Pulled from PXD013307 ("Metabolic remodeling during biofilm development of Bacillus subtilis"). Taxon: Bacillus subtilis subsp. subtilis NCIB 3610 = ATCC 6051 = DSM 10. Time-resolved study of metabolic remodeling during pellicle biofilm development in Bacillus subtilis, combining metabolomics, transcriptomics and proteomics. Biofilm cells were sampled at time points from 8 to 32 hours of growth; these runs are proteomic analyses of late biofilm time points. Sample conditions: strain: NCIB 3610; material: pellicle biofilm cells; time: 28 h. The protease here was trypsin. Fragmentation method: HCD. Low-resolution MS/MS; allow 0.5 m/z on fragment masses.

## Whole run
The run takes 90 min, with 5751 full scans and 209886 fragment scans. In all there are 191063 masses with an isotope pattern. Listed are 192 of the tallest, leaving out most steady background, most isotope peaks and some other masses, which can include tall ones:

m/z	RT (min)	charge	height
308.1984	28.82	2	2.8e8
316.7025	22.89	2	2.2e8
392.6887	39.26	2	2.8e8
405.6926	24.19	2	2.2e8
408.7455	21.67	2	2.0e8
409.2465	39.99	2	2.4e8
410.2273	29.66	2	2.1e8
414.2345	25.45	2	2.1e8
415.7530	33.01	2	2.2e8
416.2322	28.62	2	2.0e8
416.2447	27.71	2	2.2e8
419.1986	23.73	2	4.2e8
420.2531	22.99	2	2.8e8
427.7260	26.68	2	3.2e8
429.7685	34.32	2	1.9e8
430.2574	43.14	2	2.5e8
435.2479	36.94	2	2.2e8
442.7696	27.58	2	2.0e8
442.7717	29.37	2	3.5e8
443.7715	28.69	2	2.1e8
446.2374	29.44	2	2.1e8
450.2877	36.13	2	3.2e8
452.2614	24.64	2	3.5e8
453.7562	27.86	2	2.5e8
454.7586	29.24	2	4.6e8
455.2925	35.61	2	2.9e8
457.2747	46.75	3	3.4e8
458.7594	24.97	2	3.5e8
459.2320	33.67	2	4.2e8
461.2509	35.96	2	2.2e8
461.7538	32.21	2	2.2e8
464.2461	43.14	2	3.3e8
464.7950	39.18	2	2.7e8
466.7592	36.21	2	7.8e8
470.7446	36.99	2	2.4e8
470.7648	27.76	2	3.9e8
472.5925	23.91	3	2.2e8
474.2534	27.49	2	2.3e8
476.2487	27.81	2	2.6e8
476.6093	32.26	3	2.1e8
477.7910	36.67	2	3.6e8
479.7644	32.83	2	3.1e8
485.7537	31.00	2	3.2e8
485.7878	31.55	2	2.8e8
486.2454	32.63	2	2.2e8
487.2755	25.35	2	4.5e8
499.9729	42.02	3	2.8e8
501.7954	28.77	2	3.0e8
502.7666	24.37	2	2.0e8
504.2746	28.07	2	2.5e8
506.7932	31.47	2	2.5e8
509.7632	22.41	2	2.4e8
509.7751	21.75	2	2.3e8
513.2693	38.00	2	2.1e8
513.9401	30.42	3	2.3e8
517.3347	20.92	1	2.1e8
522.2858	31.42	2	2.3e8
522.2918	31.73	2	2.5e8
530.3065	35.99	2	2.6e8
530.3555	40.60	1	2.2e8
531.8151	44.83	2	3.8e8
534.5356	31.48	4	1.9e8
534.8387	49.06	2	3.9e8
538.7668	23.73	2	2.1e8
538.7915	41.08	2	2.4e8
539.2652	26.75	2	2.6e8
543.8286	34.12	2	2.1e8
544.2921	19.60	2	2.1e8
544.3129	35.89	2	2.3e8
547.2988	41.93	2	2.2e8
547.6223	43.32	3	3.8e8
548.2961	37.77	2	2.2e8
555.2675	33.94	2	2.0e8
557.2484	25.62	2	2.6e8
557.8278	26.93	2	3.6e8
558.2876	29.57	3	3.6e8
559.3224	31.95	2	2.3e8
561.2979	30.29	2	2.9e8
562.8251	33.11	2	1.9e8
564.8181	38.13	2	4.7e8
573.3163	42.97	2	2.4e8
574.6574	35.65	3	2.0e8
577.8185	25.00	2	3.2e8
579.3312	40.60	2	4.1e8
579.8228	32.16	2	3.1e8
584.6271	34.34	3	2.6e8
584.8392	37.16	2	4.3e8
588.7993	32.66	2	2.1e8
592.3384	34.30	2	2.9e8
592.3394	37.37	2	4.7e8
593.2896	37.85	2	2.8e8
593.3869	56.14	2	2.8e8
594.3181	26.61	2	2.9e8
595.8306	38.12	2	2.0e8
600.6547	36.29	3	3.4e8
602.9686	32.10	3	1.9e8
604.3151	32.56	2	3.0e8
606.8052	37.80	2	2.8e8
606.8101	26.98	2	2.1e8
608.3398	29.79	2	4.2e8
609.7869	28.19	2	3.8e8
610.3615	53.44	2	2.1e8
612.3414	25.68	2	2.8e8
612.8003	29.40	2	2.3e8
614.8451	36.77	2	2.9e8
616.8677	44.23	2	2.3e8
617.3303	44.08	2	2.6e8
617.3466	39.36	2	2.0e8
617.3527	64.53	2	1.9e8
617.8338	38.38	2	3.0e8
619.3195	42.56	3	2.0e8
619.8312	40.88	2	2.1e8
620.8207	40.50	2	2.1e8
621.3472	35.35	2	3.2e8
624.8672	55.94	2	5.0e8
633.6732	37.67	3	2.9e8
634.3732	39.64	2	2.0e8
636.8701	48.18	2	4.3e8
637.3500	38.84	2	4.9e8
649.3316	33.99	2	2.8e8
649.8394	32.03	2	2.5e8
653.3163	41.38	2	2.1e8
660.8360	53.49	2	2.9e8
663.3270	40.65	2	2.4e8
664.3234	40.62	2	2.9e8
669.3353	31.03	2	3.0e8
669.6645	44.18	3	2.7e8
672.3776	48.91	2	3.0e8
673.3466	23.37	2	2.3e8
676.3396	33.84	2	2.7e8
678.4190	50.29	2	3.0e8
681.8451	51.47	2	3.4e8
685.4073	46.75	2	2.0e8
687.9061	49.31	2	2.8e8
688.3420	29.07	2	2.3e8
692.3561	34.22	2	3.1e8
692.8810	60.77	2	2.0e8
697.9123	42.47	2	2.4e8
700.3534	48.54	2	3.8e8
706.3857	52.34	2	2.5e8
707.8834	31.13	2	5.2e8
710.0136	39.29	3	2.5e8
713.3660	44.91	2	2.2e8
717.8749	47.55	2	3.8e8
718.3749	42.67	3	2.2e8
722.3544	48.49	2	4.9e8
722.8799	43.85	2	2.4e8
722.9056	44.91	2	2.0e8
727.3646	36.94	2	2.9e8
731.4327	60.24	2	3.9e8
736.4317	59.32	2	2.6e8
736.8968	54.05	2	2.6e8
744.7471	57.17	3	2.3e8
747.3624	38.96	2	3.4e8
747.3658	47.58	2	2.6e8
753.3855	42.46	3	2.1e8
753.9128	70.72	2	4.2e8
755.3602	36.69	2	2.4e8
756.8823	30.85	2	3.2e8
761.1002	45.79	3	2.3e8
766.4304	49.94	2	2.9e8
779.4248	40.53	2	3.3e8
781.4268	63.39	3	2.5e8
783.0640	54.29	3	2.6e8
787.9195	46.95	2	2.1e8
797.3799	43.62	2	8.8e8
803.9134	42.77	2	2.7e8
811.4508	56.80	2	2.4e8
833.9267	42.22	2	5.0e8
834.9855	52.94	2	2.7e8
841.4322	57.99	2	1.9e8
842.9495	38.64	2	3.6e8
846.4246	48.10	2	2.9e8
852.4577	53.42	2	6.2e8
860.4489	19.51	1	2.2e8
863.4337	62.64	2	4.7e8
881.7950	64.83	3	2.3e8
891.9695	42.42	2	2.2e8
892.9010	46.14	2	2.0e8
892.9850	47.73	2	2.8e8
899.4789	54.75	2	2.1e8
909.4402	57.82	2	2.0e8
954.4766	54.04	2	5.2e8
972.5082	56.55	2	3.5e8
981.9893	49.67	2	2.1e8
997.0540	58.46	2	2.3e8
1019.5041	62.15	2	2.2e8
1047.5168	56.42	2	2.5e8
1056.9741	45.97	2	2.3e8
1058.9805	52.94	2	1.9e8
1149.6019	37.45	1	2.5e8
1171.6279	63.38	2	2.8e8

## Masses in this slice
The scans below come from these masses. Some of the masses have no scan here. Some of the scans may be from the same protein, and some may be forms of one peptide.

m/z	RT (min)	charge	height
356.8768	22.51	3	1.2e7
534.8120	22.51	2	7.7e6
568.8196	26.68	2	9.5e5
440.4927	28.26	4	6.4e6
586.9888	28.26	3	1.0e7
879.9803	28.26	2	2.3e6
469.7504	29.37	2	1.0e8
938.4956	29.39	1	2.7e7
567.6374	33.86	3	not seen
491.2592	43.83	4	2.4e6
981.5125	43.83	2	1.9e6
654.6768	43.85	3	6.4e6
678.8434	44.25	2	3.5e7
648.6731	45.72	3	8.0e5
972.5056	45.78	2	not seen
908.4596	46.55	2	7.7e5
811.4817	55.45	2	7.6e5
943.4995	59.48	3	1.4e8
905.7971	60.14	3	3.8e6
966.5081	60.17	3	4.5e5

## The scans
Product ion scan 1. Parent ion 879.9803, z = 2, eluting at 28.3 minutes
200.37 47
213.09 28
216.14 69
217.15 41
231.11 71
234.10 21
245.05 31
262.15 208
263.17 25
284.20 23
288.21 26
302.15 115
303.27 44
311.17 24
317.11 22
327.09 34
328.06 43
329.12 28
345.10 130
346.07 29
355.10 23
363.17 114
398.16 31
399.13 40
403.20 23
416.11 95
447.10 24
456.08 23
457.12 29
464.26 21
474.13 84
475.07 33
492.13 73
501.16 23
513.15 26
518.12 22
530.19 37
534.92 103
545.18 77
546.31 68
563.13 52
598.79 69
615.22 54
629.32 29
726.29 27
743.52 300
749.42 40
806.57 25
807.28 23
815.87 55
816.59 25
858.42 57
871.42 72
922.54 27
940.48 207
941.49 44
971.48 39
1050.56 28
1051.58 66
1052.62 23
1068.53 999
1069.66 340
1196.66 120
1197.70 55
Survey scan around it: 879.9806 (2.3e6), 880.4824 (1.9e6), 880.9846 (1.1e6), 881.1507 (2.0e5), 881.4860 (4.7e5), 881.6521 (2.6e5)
Ranked matches:
#1 FNTEAKPLDNVNIRK (prob. 99%)
Interpreted peaks:
416.11  y3
530.19  y4
629.32  y5
743.52  y6
858.42  y7
971.48  y8
1068.53  y9
534.92  y9++
1196.66  y10
262.15  b2
363.17  b3
492.13  b4
563.13  b5
398.16  y3-H2O
399.13  y3-NH3
726.29  y6-NH3
1050.56  y9-H2O
1051.58  y9-NH3
245.05  b2-NH3
345.10  b3-H2O
474.13  b4-H2O
545.18  b5-H2O
234.10  a2
464.26  a4
1052.62  y9-NH3 M+1
1069.66  y9 M+1
1197.70  y10 M+1

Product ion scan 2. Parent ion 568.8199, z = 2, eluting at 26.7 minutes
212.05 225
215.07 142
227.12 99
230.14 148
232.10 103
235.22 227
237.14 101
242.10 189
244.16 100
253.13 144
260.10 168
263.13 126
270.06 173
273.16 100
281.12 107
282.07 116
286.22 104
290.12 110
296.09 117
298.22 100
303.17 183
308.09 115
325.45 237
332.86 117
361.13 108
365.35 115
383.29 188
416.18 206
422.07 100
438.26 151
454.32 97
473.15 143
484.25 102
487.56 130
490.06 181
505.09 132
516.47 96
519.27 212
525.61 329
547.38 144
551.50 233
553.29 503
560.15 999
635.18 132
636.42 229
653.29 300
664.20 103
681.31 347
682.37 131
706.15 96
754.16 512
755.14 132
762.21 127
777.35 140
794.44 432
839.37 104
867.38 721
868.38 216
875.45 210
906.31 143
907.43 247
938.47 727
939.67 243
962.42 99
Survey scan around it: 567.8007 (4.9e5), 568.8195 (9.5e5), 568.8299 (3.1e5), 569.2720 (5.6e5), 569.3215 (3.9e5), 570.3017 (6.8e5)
Ranked matches:
#1 K[+70.0419]ALTYSLDR (prob. 90%)
Interpreted peaks:
290.12  y2
490.06  y4
653.29  y5
754.16  y6
867.38  y7
938.47  y8
270.06  b2
383.29  b3
484.25  b4
962.42  b8
253.13  b2-NH3
242.10  a2
560.15  parent-H2O++
755.14  y6 M+1
868.38  y7 M+1

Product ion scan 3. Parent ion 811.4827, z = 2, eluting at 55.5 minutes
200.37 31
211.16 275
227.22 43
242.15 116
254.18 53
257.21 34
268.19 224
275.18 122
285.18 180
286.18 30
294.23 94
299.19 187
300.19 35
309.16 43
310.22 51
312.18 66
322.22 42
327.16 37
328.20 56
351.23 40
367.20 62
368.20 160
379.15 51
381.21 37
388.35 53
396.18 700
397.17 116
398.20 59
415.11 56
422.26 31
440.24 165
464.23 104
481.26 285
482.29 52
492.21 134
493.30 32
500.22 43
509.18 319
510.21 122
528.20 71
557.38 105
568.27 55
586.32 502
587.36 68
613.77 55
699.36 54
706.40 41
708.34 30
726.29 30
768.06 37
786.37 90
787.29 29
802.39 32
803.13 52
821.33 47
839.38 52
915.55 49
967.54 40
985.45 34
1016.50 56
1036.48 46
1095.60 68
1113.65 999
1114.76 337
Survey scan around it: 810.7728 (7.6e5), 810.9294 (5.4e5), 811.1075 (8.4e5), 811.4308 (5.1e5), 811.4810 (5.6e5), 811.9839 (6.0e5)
Ranked matches:
#1 PLGQLPTESLPTLKK (prob. 99%)
Interpreted peaks:
275.18  y2
388.35  y3
586.32  y5
699.36  y6
786.37  y7
915.55  y8
1016.50  y9
1113.65  y10
557.38  y10++
706.40  y13++
211.16  b2
268.19  b3
396.18  b4
1036.48  b10
257.21  y2-H2O
568.27  y5-H2O
1095.60  y10-H2O
379.15  b4-NH3
492.21  b5-NH3
368.20  a4
481.26  a5
509.18  b5 or y9++
397.17  b4 M+1
493.30  b5-NH3 M+1
587.36  y5 M+1
787.29  y7 M+1
1114.76  y10 M+1

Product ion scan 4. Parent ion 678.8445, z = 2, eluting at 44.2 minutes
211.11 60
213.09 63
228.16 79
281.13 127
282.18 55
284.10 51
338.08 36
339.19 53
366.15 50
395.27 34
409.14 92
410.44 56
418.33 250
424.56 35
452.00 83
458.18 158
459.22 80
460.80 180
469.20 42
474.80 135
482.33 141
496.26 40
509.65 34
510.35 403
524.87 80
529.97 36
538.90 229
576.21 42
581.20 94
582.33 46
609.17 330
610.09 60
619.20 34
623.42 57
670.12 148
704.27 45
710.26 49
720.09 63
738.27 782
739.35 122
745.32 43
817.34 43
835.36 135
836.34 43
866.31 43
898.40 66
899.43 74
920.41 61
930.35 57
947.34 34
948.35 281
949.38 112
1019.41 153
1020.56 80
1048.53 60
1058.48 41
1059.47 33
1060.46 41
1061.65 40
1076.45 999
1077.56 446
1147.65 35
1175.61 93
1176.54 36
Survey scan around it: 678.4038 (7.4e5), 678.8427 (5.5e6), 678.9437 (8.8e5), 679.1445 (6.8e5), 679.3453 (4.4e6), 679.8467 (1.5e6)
Ranked matches:
#1 DGSLHVEPIAGVY (prob. 99%)
Interpreted peaks:
281.13  y2
338.08  y3
409.14  y4
619.20  y6
609.17  b6
738.27  b7
835.36  b8
418.33  b8++
948.35  b9
474.80  b9++
1019.41  b10
1076.45  b11
538.90  b11++
1175.61  b12
817.34  b8-H2O
930.35  b9-H2O
1058.48  b11-H2O
581.20  a6
710.26  a7
920.41  a9
1048.53  a11
510.35  b10++ or b5
610.09  b6 M+1
739.35  b7 M+1
836.34  b8 M+1
949.38  b9 M+1
1020.56  b10 M+1
1059.47  b11-H2O M+1
1077.56  b11 M+1
1176.54  b12 M+1

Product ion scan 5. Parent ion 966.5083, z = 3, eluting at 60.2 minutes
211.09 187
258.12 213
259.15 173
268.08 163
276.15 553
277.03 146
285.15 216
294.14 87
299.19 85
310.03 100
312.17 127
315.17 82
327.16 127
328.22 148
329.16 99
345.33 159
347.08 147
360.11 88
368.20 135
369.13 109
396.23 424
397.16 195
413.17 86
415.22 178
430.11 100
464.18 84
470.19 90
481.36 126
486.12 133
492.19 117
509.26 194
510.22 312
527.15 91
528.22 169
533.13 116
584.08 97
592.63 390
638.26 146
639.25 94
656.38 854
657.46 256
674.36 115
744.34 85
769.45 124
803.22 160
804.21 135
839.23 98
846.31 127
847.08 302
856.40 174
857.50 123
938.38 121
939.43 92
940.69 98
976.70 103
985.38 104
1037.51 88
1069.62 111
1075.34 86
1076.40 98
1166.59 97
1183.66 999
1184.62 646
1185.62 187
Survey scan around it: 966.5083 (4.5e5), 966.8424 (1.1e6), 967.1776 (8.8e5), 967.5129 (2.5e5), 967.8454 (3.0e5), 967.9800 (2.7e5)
Ranked matches:
#1 FQAGELDWAGMPLGQLPTESLPTLK[+70.0419]K (prob. 40%)
Interpreted peaks:
345.33  y2
656.38  y5
769.45  y6
856.40  y7
985.38  y8
1183.66  y10
592.63  y10++
940.69  y17++
276.15  b2
347.08  b3
533.13  b5
1075.34  b10
327.16  y2-H2O
328.22  y2-NH3
1166.59  y10-NH3
258.12  b2-H2O
744.34  b7-NH3
657.46  y5 M+1
857.50  y7 M+1
1184.62  y10 M+1

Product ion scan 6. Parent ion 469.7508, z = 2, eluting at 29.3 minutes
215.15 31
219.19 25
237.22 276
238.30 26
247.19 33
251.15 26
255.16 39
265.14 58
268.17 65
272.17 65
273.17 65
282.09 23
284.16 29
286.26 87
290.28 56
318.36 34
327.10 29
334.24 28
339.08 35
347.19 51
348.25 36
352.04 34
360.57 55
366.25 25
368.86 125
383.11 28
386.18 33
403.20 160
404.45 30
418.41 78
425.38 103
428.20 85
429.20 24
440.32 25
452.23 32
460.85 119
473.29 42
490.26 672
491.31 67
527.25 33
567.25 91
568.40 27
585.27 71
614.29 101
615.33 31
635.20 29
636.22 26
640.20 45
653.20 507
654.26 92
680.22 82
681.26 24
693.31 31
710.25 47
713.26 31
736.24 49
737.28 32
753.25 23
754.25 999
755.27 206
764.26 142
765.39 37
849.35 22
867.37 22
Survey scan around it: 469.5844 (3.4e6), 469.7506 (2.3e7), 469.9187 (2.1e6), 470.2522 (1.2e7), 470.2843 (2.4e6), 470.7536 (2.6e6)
Relative to scan 2, the neutral mass is about 198.14 Da lighter. The peaks in common include scan 2's y4, y5, y6 and y7. Moved by the same mass: that scan's b4 to 286.26 (b3 here), b8 to 764.26 (b7 here).
Ranked matches:
#1 ALTYSLDR (prob. 99%)
Interpreted peaks:
403.20  y3
490.26  y4
653.20  y5
754.25  y6
867.37  y7
286.26  b3
764.26  b7
272.17  y2-H2O
386.18  y3-NH3
635.20  y5-H2O
368.86  y6-H2O++
849.35  y7-H2O
425.38  y7-H2O++
268.17  b3-H2O
460.85  parent-H2O++
491.31  y4 M+1
654.26  y5 M+1
755.27  y6 M+1
765.39  b7 M+1

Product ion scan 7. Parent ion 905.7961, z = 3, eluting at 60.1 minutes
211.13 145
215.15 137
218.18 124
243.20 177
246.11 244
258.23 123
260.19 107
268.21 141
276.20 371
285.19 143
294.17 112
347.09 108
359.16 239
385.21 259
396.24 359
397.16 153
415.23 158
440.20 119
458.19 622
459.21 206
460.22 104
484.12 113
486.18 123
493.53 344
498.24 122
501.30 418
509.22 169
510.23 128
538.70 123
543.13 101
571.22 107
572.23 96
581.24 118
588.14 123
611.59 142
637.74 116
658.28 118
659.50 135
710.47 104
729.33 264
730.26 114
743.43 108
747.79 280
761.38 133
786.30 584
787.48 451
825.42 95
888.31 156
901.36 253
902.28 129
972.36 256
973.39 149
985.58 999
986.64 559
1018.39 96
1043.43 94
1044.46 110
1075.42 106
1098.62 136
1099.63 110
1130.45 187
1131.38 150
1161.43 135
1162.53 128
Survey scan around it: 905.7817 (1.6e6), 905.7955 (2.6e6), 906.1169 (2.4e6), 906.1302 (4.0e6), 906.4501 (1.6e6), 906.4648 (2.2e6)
Ranked matches:
#1 FQAGELDWAGM[+15.9949]PLGQLPTESLPTLK (prob. 99%)
Interpreted peaks:
260.19  y2
458.19  y4
787.48  y7
985.58  y9
493.53  y9++
1098.62  y10
747.79  y14++
276.20  b2
761.38  b7
1018.39  b9
1075.42  b10
243.20  y2-NH3
459.21  y4 M+1
986.64  y9 M+1
1099.63  y10 M+1

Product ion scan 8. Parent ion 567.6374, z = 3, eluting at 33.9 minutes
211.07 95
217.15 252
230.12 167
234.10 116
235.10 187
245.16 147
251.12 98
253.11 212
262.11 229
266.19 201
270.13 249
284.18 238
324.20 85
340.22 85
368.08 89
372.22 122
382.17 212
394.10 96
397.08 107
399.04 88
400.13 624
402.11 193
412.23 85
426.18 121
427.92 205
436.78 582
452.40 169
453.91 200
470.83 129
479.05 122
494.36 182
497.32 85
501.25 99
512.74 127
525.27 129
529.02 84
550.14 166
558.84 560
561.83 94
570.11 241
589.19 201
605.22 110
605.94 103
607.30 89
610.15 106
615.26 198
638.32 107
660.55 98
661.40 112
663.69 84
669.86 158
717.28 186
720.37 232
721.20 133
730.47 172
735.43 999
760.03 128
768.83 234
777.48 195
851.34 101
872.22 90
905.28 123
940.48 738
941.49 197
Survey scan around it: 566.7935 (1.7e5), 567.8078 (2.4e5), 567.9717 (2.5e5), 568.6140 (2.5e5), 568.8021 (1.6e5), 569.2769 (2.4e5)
Ranked matches:
#1 FNTEAK[+70.0419]PLDNVNIR (prob. 85%)
Interpreted peaks:
402.11  y3
501.25  y4
615.26  y5
730.47  y6
940.48  y8
470.83  y8++
570.11  y9++
605.22  y10++
669.86  y11++
720.37  y12++
777.48  y13++
262.11  b2
270.13  y2-H2O
234.10  a2
561.83  parent-H2O+++
941.49  y8 M+1

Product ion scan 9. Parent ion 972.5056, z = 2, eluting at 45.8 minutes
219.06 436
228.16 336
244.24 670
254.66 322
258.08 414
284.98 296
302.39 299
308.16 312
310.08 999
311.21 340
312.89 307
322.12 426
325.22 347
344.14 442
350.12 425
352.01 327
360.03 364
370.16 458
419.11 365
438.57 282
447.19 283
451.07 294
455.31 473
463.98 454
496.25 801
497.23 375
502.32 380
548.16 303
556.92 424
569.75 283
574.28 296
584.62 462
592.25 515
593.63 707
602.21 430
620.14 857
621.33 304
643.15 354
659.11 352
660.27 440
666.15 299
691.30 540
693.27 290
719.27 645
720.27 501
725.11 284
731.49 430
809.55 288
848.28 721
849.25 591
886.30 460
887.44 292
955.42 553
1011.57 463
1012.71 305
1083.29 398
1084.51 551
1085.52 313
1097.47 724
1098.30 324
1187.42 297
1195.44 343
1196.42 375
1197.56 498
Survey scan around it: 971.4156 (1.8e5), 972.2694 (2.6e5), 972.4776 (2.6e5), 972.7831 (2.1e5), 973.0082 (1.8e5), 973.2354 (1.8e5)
Ranked matches:
#1 KDGS[-18.0106]LHVEPIAGVYWYK (prob. 60%)
#2 KD[-18.0106]GSLHVEPIAGVYWYK (prob. 15%)
Interpreted peaks for the first candidate:
310.08  y2
496.25  y3
659.11  y4
886.30  y7
731.49  y12++
244.24  b2
370.16  b4
620.14  b6
719.27  b7
848.28  b8
725.11  b14++
352.01  b4-H2O
602.21  b6-H2O
621.33  b6 M+1
887.44  y7 M+1

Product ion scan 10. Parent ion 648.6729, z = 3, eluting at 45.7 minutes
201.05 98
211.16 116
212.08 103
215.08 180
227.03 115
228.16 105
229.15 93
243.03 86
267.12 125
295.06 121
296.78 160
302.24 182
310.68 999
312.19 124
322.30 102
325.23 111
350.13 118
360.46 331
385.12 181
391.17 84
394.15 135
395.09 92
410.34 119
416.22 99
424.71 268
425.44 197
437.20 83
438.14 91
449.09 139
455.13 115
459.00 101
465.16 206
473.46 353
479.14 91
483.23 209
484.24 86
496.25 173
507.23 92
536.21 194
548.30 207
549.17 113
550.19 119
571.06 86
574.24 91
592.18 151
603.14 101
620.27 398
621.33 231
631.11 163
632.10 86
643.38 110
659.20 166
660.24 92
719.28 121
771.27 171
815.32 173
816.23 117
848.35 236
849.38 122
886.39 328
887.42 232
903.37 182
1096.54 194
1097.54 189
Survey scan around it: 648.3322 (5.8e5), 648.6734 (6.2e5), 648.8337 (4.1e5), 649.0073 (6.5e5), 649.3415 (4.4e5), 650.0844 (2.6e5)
Ranked matches:
#1 KDGS[-18.0106]LHVEPIAGVYWYK (prob. 65%)
#2 KD[-18.0106]GSLHVEPIAGVYWYK (prob. 20%)
Interpreted peaks for the first candidate:
496.25  y3
659.20  y4
815.32  y6
886.39  y7
1096.54  y9
483.23  b5
620.27  b6
310.68  b6++
719.28  b7
360.46  b7++
848.35  b8
424.71  b8++
473.46  b9++
643.38  b13++
479.14  y3-NH3
227.03  b2-NH3
465.16  b5-H2O
484.24  b5 M+1
660.24  y4 M+1
816.23  y6 M+1
849.38  b8 M+1
887.42  y7 M+1

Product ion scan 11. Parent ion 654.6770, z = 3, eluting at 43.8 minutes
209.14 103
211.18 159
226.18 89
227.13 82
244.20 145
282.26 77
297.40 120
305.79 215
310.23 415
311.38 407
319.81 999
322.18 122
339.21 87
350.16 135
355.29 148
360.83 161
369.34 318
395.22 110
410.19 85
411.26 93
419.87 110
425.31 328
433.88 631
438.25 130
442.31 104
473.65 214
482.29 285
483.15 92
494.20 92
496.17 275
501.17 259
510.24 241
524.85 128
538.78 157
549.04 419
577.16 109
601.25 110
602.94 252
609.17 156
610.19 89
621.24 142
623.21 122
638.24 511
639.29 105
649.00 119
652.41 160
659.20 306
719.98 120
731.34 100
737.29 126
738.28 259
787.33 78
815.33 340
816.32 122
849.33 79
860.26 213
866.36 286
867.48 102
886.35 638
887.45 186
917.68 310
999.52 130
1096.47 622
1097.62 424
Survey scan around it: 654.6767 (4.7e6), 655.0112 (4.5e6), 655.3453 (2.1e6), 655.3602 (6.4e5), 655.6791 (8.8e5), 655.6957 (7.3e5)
Ranked matches:
#1 KDGSLHVEPIAGVYWYK (prob. 99%)
Interpreted peaks:
310.23  y2
496.17  y3
659.20  y4
815.33  y6
886.35  y7
999.52  y8
1096.47  y9
549.04  y9++
731.34  y12++
917.68  y16++
501.17  b5
638.24  b6
319.81  b6++
737.29  b7
369.34  b7++
866.36  b8
433.88  b8++
482.29  b9++
538.78  b10++
602.94  b12++
652.41  b13++
621.24  b6-NH3
849.33  b8-NH3
639.29  b6 M+1
816.32  y6 M+1
867.48  b8 M+1
887.45  y7 M+1
1097.62  y9 M+1

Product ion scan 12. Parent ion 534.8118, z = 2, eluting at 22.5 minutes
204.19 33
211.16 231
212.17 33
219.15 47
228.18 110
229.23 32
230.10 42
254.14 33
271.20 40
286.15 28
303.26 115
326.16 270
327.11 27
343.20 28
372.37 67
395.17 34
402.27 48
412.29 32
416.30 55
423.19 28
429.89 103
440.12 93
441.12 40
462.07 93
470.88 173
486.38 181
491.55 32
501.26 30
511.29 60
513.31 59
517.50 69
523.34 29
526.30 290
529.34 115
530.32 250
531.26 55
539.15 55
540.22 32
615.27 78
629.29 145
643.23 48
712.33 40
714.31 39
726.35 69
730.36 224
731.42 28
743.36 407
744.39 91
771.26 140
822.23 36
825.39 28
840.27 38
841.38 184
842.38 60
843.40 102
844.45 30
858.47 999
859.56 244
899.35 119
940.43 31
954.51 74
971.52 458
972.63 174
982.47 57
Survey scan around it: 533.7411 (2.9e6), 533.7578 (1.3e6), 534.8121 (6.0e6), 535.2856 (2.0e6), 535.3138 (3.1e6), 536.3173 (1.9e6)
Relative to scan 1, this peptide measures about 690.34 Da lighter. Recurring here: that scan's y3, y4, y5, y6, y7 and y8.
Ranked matches:
#1 PLDNVNIRK (prob. 99%)
Interpreted peaks:
303.26  y2
416.30  y3
530.32  y4
629.29  y5
743.36  y6
858.47  y7
429.89  y7++
971.52  y8
486.38  y8++
211.16  b2
326.16  b3
440.12  b4
286.15  y2-NH3
513.31  y4-NH3
726.35  y6-NH3
841.38  y7-NH3
954.51  y8-NH3
423.19  b4-NH3
511.29  a5
531.26  y4 M+1
744.39  y6 M+1
842.38  y7-NH3 M+1
859.56  y7 M+1
972.63  y8 M+1

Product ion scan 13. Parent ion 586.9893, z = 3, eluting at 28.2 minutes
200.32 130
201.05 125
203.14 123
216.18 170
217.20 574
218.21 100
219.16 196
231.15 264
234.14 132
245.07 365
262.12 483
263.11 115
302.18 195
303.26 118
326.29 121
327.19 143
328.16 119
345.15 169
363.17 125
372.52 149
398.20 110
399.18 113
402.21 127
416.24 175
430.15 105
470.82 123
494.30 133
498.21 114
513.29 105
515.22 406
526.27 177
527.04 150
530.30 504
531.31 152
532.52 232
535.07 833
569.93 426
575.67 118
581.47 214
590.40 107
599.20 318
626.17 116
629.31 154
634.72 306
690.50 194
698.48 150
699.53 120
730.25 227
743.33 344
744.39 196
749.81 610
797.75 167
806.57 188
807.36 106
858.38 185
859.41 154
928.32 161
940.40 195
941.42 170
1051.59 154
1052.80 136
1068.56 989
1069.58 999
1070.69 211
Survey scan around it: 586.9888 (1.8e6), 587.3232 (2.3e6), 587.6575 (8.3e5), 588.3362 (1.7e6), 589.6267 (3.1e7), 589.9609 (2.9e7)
The same neutral mass as scan 1, in a different charge state and at about the same time. Shared peaks include that scan's b3, y3, y4, y5, y6, y7, y9 and y9++.
Ranked matches:
#1 FNTEAKPLDNVNIRK (prob. 99%)
Interpreted peaks:
416.24  y3
530.30  y4
629.31  y5
743.33  y6
858.38  y7
430.15  y7++
1068.56  y9
535.07  y9++
599.20  y10++
634.72  y11++
749.81  y13++
806.57  y14++
262.12  b2
363.17  b3
398.20  y3-H2O
399.18  y3-NH3
513.29  y4-NH3
245.07  b2-NH3
345.15  b3-H2O
234.14  a2
531.31  y4 M+1
744.39  y6 M+1

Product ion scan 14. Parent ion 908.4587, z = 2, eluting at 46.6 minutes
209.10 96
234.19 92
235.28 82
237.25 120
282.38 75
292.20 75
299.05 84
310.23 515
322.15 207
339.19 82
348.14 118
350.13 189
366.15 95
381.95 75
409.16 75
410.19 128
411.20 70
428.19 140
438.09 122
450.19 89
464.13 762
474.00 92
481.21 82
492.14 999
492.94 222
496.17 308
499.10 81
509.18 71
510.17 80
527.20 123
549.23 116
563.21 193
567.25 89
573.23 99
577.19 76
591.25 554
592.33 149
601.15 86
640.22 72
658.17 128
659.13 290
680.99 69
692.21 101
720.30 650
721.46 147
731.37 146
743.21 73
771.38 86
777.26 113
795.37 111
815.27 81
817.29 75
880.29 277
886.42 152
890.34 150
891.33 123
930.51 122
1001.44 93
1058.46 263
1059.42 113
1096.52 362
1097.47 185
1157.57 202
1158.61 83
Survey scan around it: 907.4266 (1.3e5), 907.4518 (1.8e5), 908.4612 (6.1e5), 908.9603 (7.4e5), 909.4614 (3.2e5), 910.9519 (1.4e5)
Ranked matches:
#1 DGS[-18.0106]LHVEPIAGVYWYK (prob. 45%)
#2 D[-18.0106]GSLHVEPIAGVYWYK (prob. 45%)
Interpreted peaks for the first candidate:
310.23  y2
496.17  y3
659.13  y4
815.27  y6
886.42  y7
1096.52  y9
731.37  y12++
492.14  b5
591.25  b6
720.30  b7
817.29  b8
409.16  b8++
930.51  b9
1001.44  b10
1058.46  b11
1157.57  b12
292.20  y2-H2O
573.23  b6-H2O
464.13  a5
563.21  a6
692.21  a7
592.33  b6 M+1
721.46  b7 M+1
1059.42  b11 M+1
1097.47  y9 M+1
1158.61  b12 M+1

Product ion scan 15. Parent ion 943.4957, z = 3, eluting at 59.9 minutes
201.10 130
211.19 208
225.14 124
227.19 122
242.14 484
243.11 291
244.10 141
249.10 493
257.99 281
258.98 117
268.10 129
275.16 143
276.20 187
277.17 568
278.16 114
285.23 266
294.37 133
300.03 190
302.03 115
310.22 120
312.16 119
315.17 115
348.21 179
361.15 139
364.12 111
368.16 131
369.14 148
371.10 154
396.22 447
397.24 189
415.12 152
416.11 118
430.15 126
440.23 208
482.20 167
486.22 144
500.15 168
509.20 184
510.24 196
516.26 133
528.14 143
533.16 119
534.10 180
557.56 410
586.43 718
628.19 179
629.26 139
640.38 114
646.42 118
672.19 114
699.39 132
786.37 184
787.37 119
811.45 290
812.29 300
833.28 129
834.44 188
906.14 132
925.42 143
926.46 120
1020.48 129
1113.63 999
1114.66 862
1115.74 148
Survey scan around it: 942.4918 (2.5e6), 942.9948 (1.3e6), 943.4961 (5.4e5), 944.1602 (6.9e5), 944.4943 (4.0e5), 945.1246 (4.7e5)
Ranked matches:
#1 FQAGELDWAGMPLGQLPTESLPTLKK at M+1 (prob. 75%)
#2 FQ[+0.9840]AGELDWAGMPLGQLPTESLPTLKK (prob. 10%)
Interpreted peaks for the first candidate:
275.16  y2
586.43  y5
699.39  y6
786.37  y7
1113.63  y10
557.56  y10++
811.45  y15++
276.20  b2
533.16  b5
646.42  b6
516.26  b5-NH3
787.37  y7 M+1
1114.66  y10 M+1

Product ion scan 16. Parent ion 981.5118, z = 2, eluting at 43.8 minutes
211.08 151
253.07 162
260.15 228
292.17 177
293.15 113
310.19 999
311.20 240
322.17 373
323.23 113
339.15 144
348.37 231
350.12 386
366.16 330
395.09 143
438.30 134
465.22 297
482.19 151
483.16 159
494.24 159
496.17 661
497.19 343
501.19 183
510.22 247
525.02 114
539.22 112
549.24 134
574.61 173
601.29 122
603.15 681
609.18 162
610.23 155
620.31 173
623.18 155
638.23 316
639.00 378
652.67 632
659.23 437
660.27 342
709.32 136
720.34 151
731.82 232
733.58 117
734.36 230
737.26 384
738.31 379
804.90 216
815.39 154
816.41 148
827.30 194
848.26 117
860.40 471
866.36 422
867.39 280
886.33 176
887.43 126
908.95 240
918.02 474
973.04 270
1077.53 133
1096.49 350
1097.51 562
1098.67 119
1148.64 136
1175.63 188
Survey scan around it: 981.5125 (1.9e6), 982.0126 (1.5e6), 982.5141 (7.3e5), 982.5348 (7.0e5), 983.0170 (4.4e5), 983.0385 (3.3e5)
The same neutral mass as scan 11, in a different charge state and at about the same time. The peaks in common include that scan's b8, b9++, y2, y3, y4, y6, y7 and y9.
Ranked matches:
#1 KDGSLHVEPIAGVYWYK (prob. 99%)
Interpreted peaks:
310.19  y2
496.17  y3
659.23  y4
815.39  y6
886.33  y7
1096.49  y9
860.40  y15++
501.19  b5
638.23  b6
737.26  b7
866.36  b8
482.19  b9++
292.17  y2-H2O
483.16  b5-H2O
620.31  b6-H2O
720.34  b7-NH3
848.26  b8-H2O
709.32  a7
867.39  b8 M+1
887.43  y7 M+1

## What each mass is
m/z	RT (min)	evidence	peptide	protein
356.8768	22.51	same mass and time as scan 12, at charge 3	PLDNVNIRK	oppA
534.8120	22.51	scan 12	PLDNVNIRK	oppA
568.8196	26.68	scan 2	K[+70.0419]ALTYSLDR	oppA
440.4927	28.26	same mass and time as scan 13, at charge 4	FNTEAKPLDNVNIRK	oppA
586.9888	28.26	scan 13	FNTEAKPLDNVNIRK	oppA
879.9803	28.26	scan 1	FNTEAKPLDNVNIRK	oppA
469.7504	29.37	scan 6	ALTYSLDR	oppA
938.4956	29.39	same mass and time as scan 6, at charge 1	ALTYSLDR	oppA
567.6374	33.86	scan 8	FNTEAK[+70.0419]PLDNVNIR	oppA
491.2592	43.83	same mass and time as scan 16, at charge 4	KDGSLHVEPIAGVYWYK	oppA
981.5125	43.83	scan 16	KDGSLHVEPIAGVYWYK	oppA
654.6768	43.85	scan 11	KDGSLHVEPIAGVYWYK	oppA
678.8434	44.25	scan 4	DGSLHVEPIAGVY	oppA
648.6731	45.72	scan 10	KDGS[-18.0106]LHVEPIAGVYWYK (site uncertain)	oppA
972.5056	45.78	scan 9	KDGS[-18.0106]LHVEPIAGVYWYK (uncertain)	oppA, if the peptide is right
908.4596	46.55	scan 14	DGS[-18.0106]LHVEPIAGVYWYK (site uncertain)	oppA
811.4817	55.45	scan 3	PLGQLPTESLPTLKK	oppA
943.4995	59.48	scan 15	FQAGELDWAGMPLGQLPTESLPTLKK at M+1 (uncertain)	oppA
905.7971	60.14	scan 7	FQAGELDWAGM[+15.9949]PLGQLPTESLPTLK	oppA
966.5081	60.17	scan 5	FQAGELDWAGMPLGQLPTESLPTLK[+70.0419]K (only a guess)	oppA, if the peptide is right

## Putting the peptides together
- Scans 1, 2, 3, 4, 6, 7, 8, 10, 11, 12, 13, 14, 15 and 16: 11 peptides of Oligopeptide-binding protein OppA (oppA, P24141). These scans cover residues 263-327 of its 545 residues. Scans 5 and 9 may belong here too.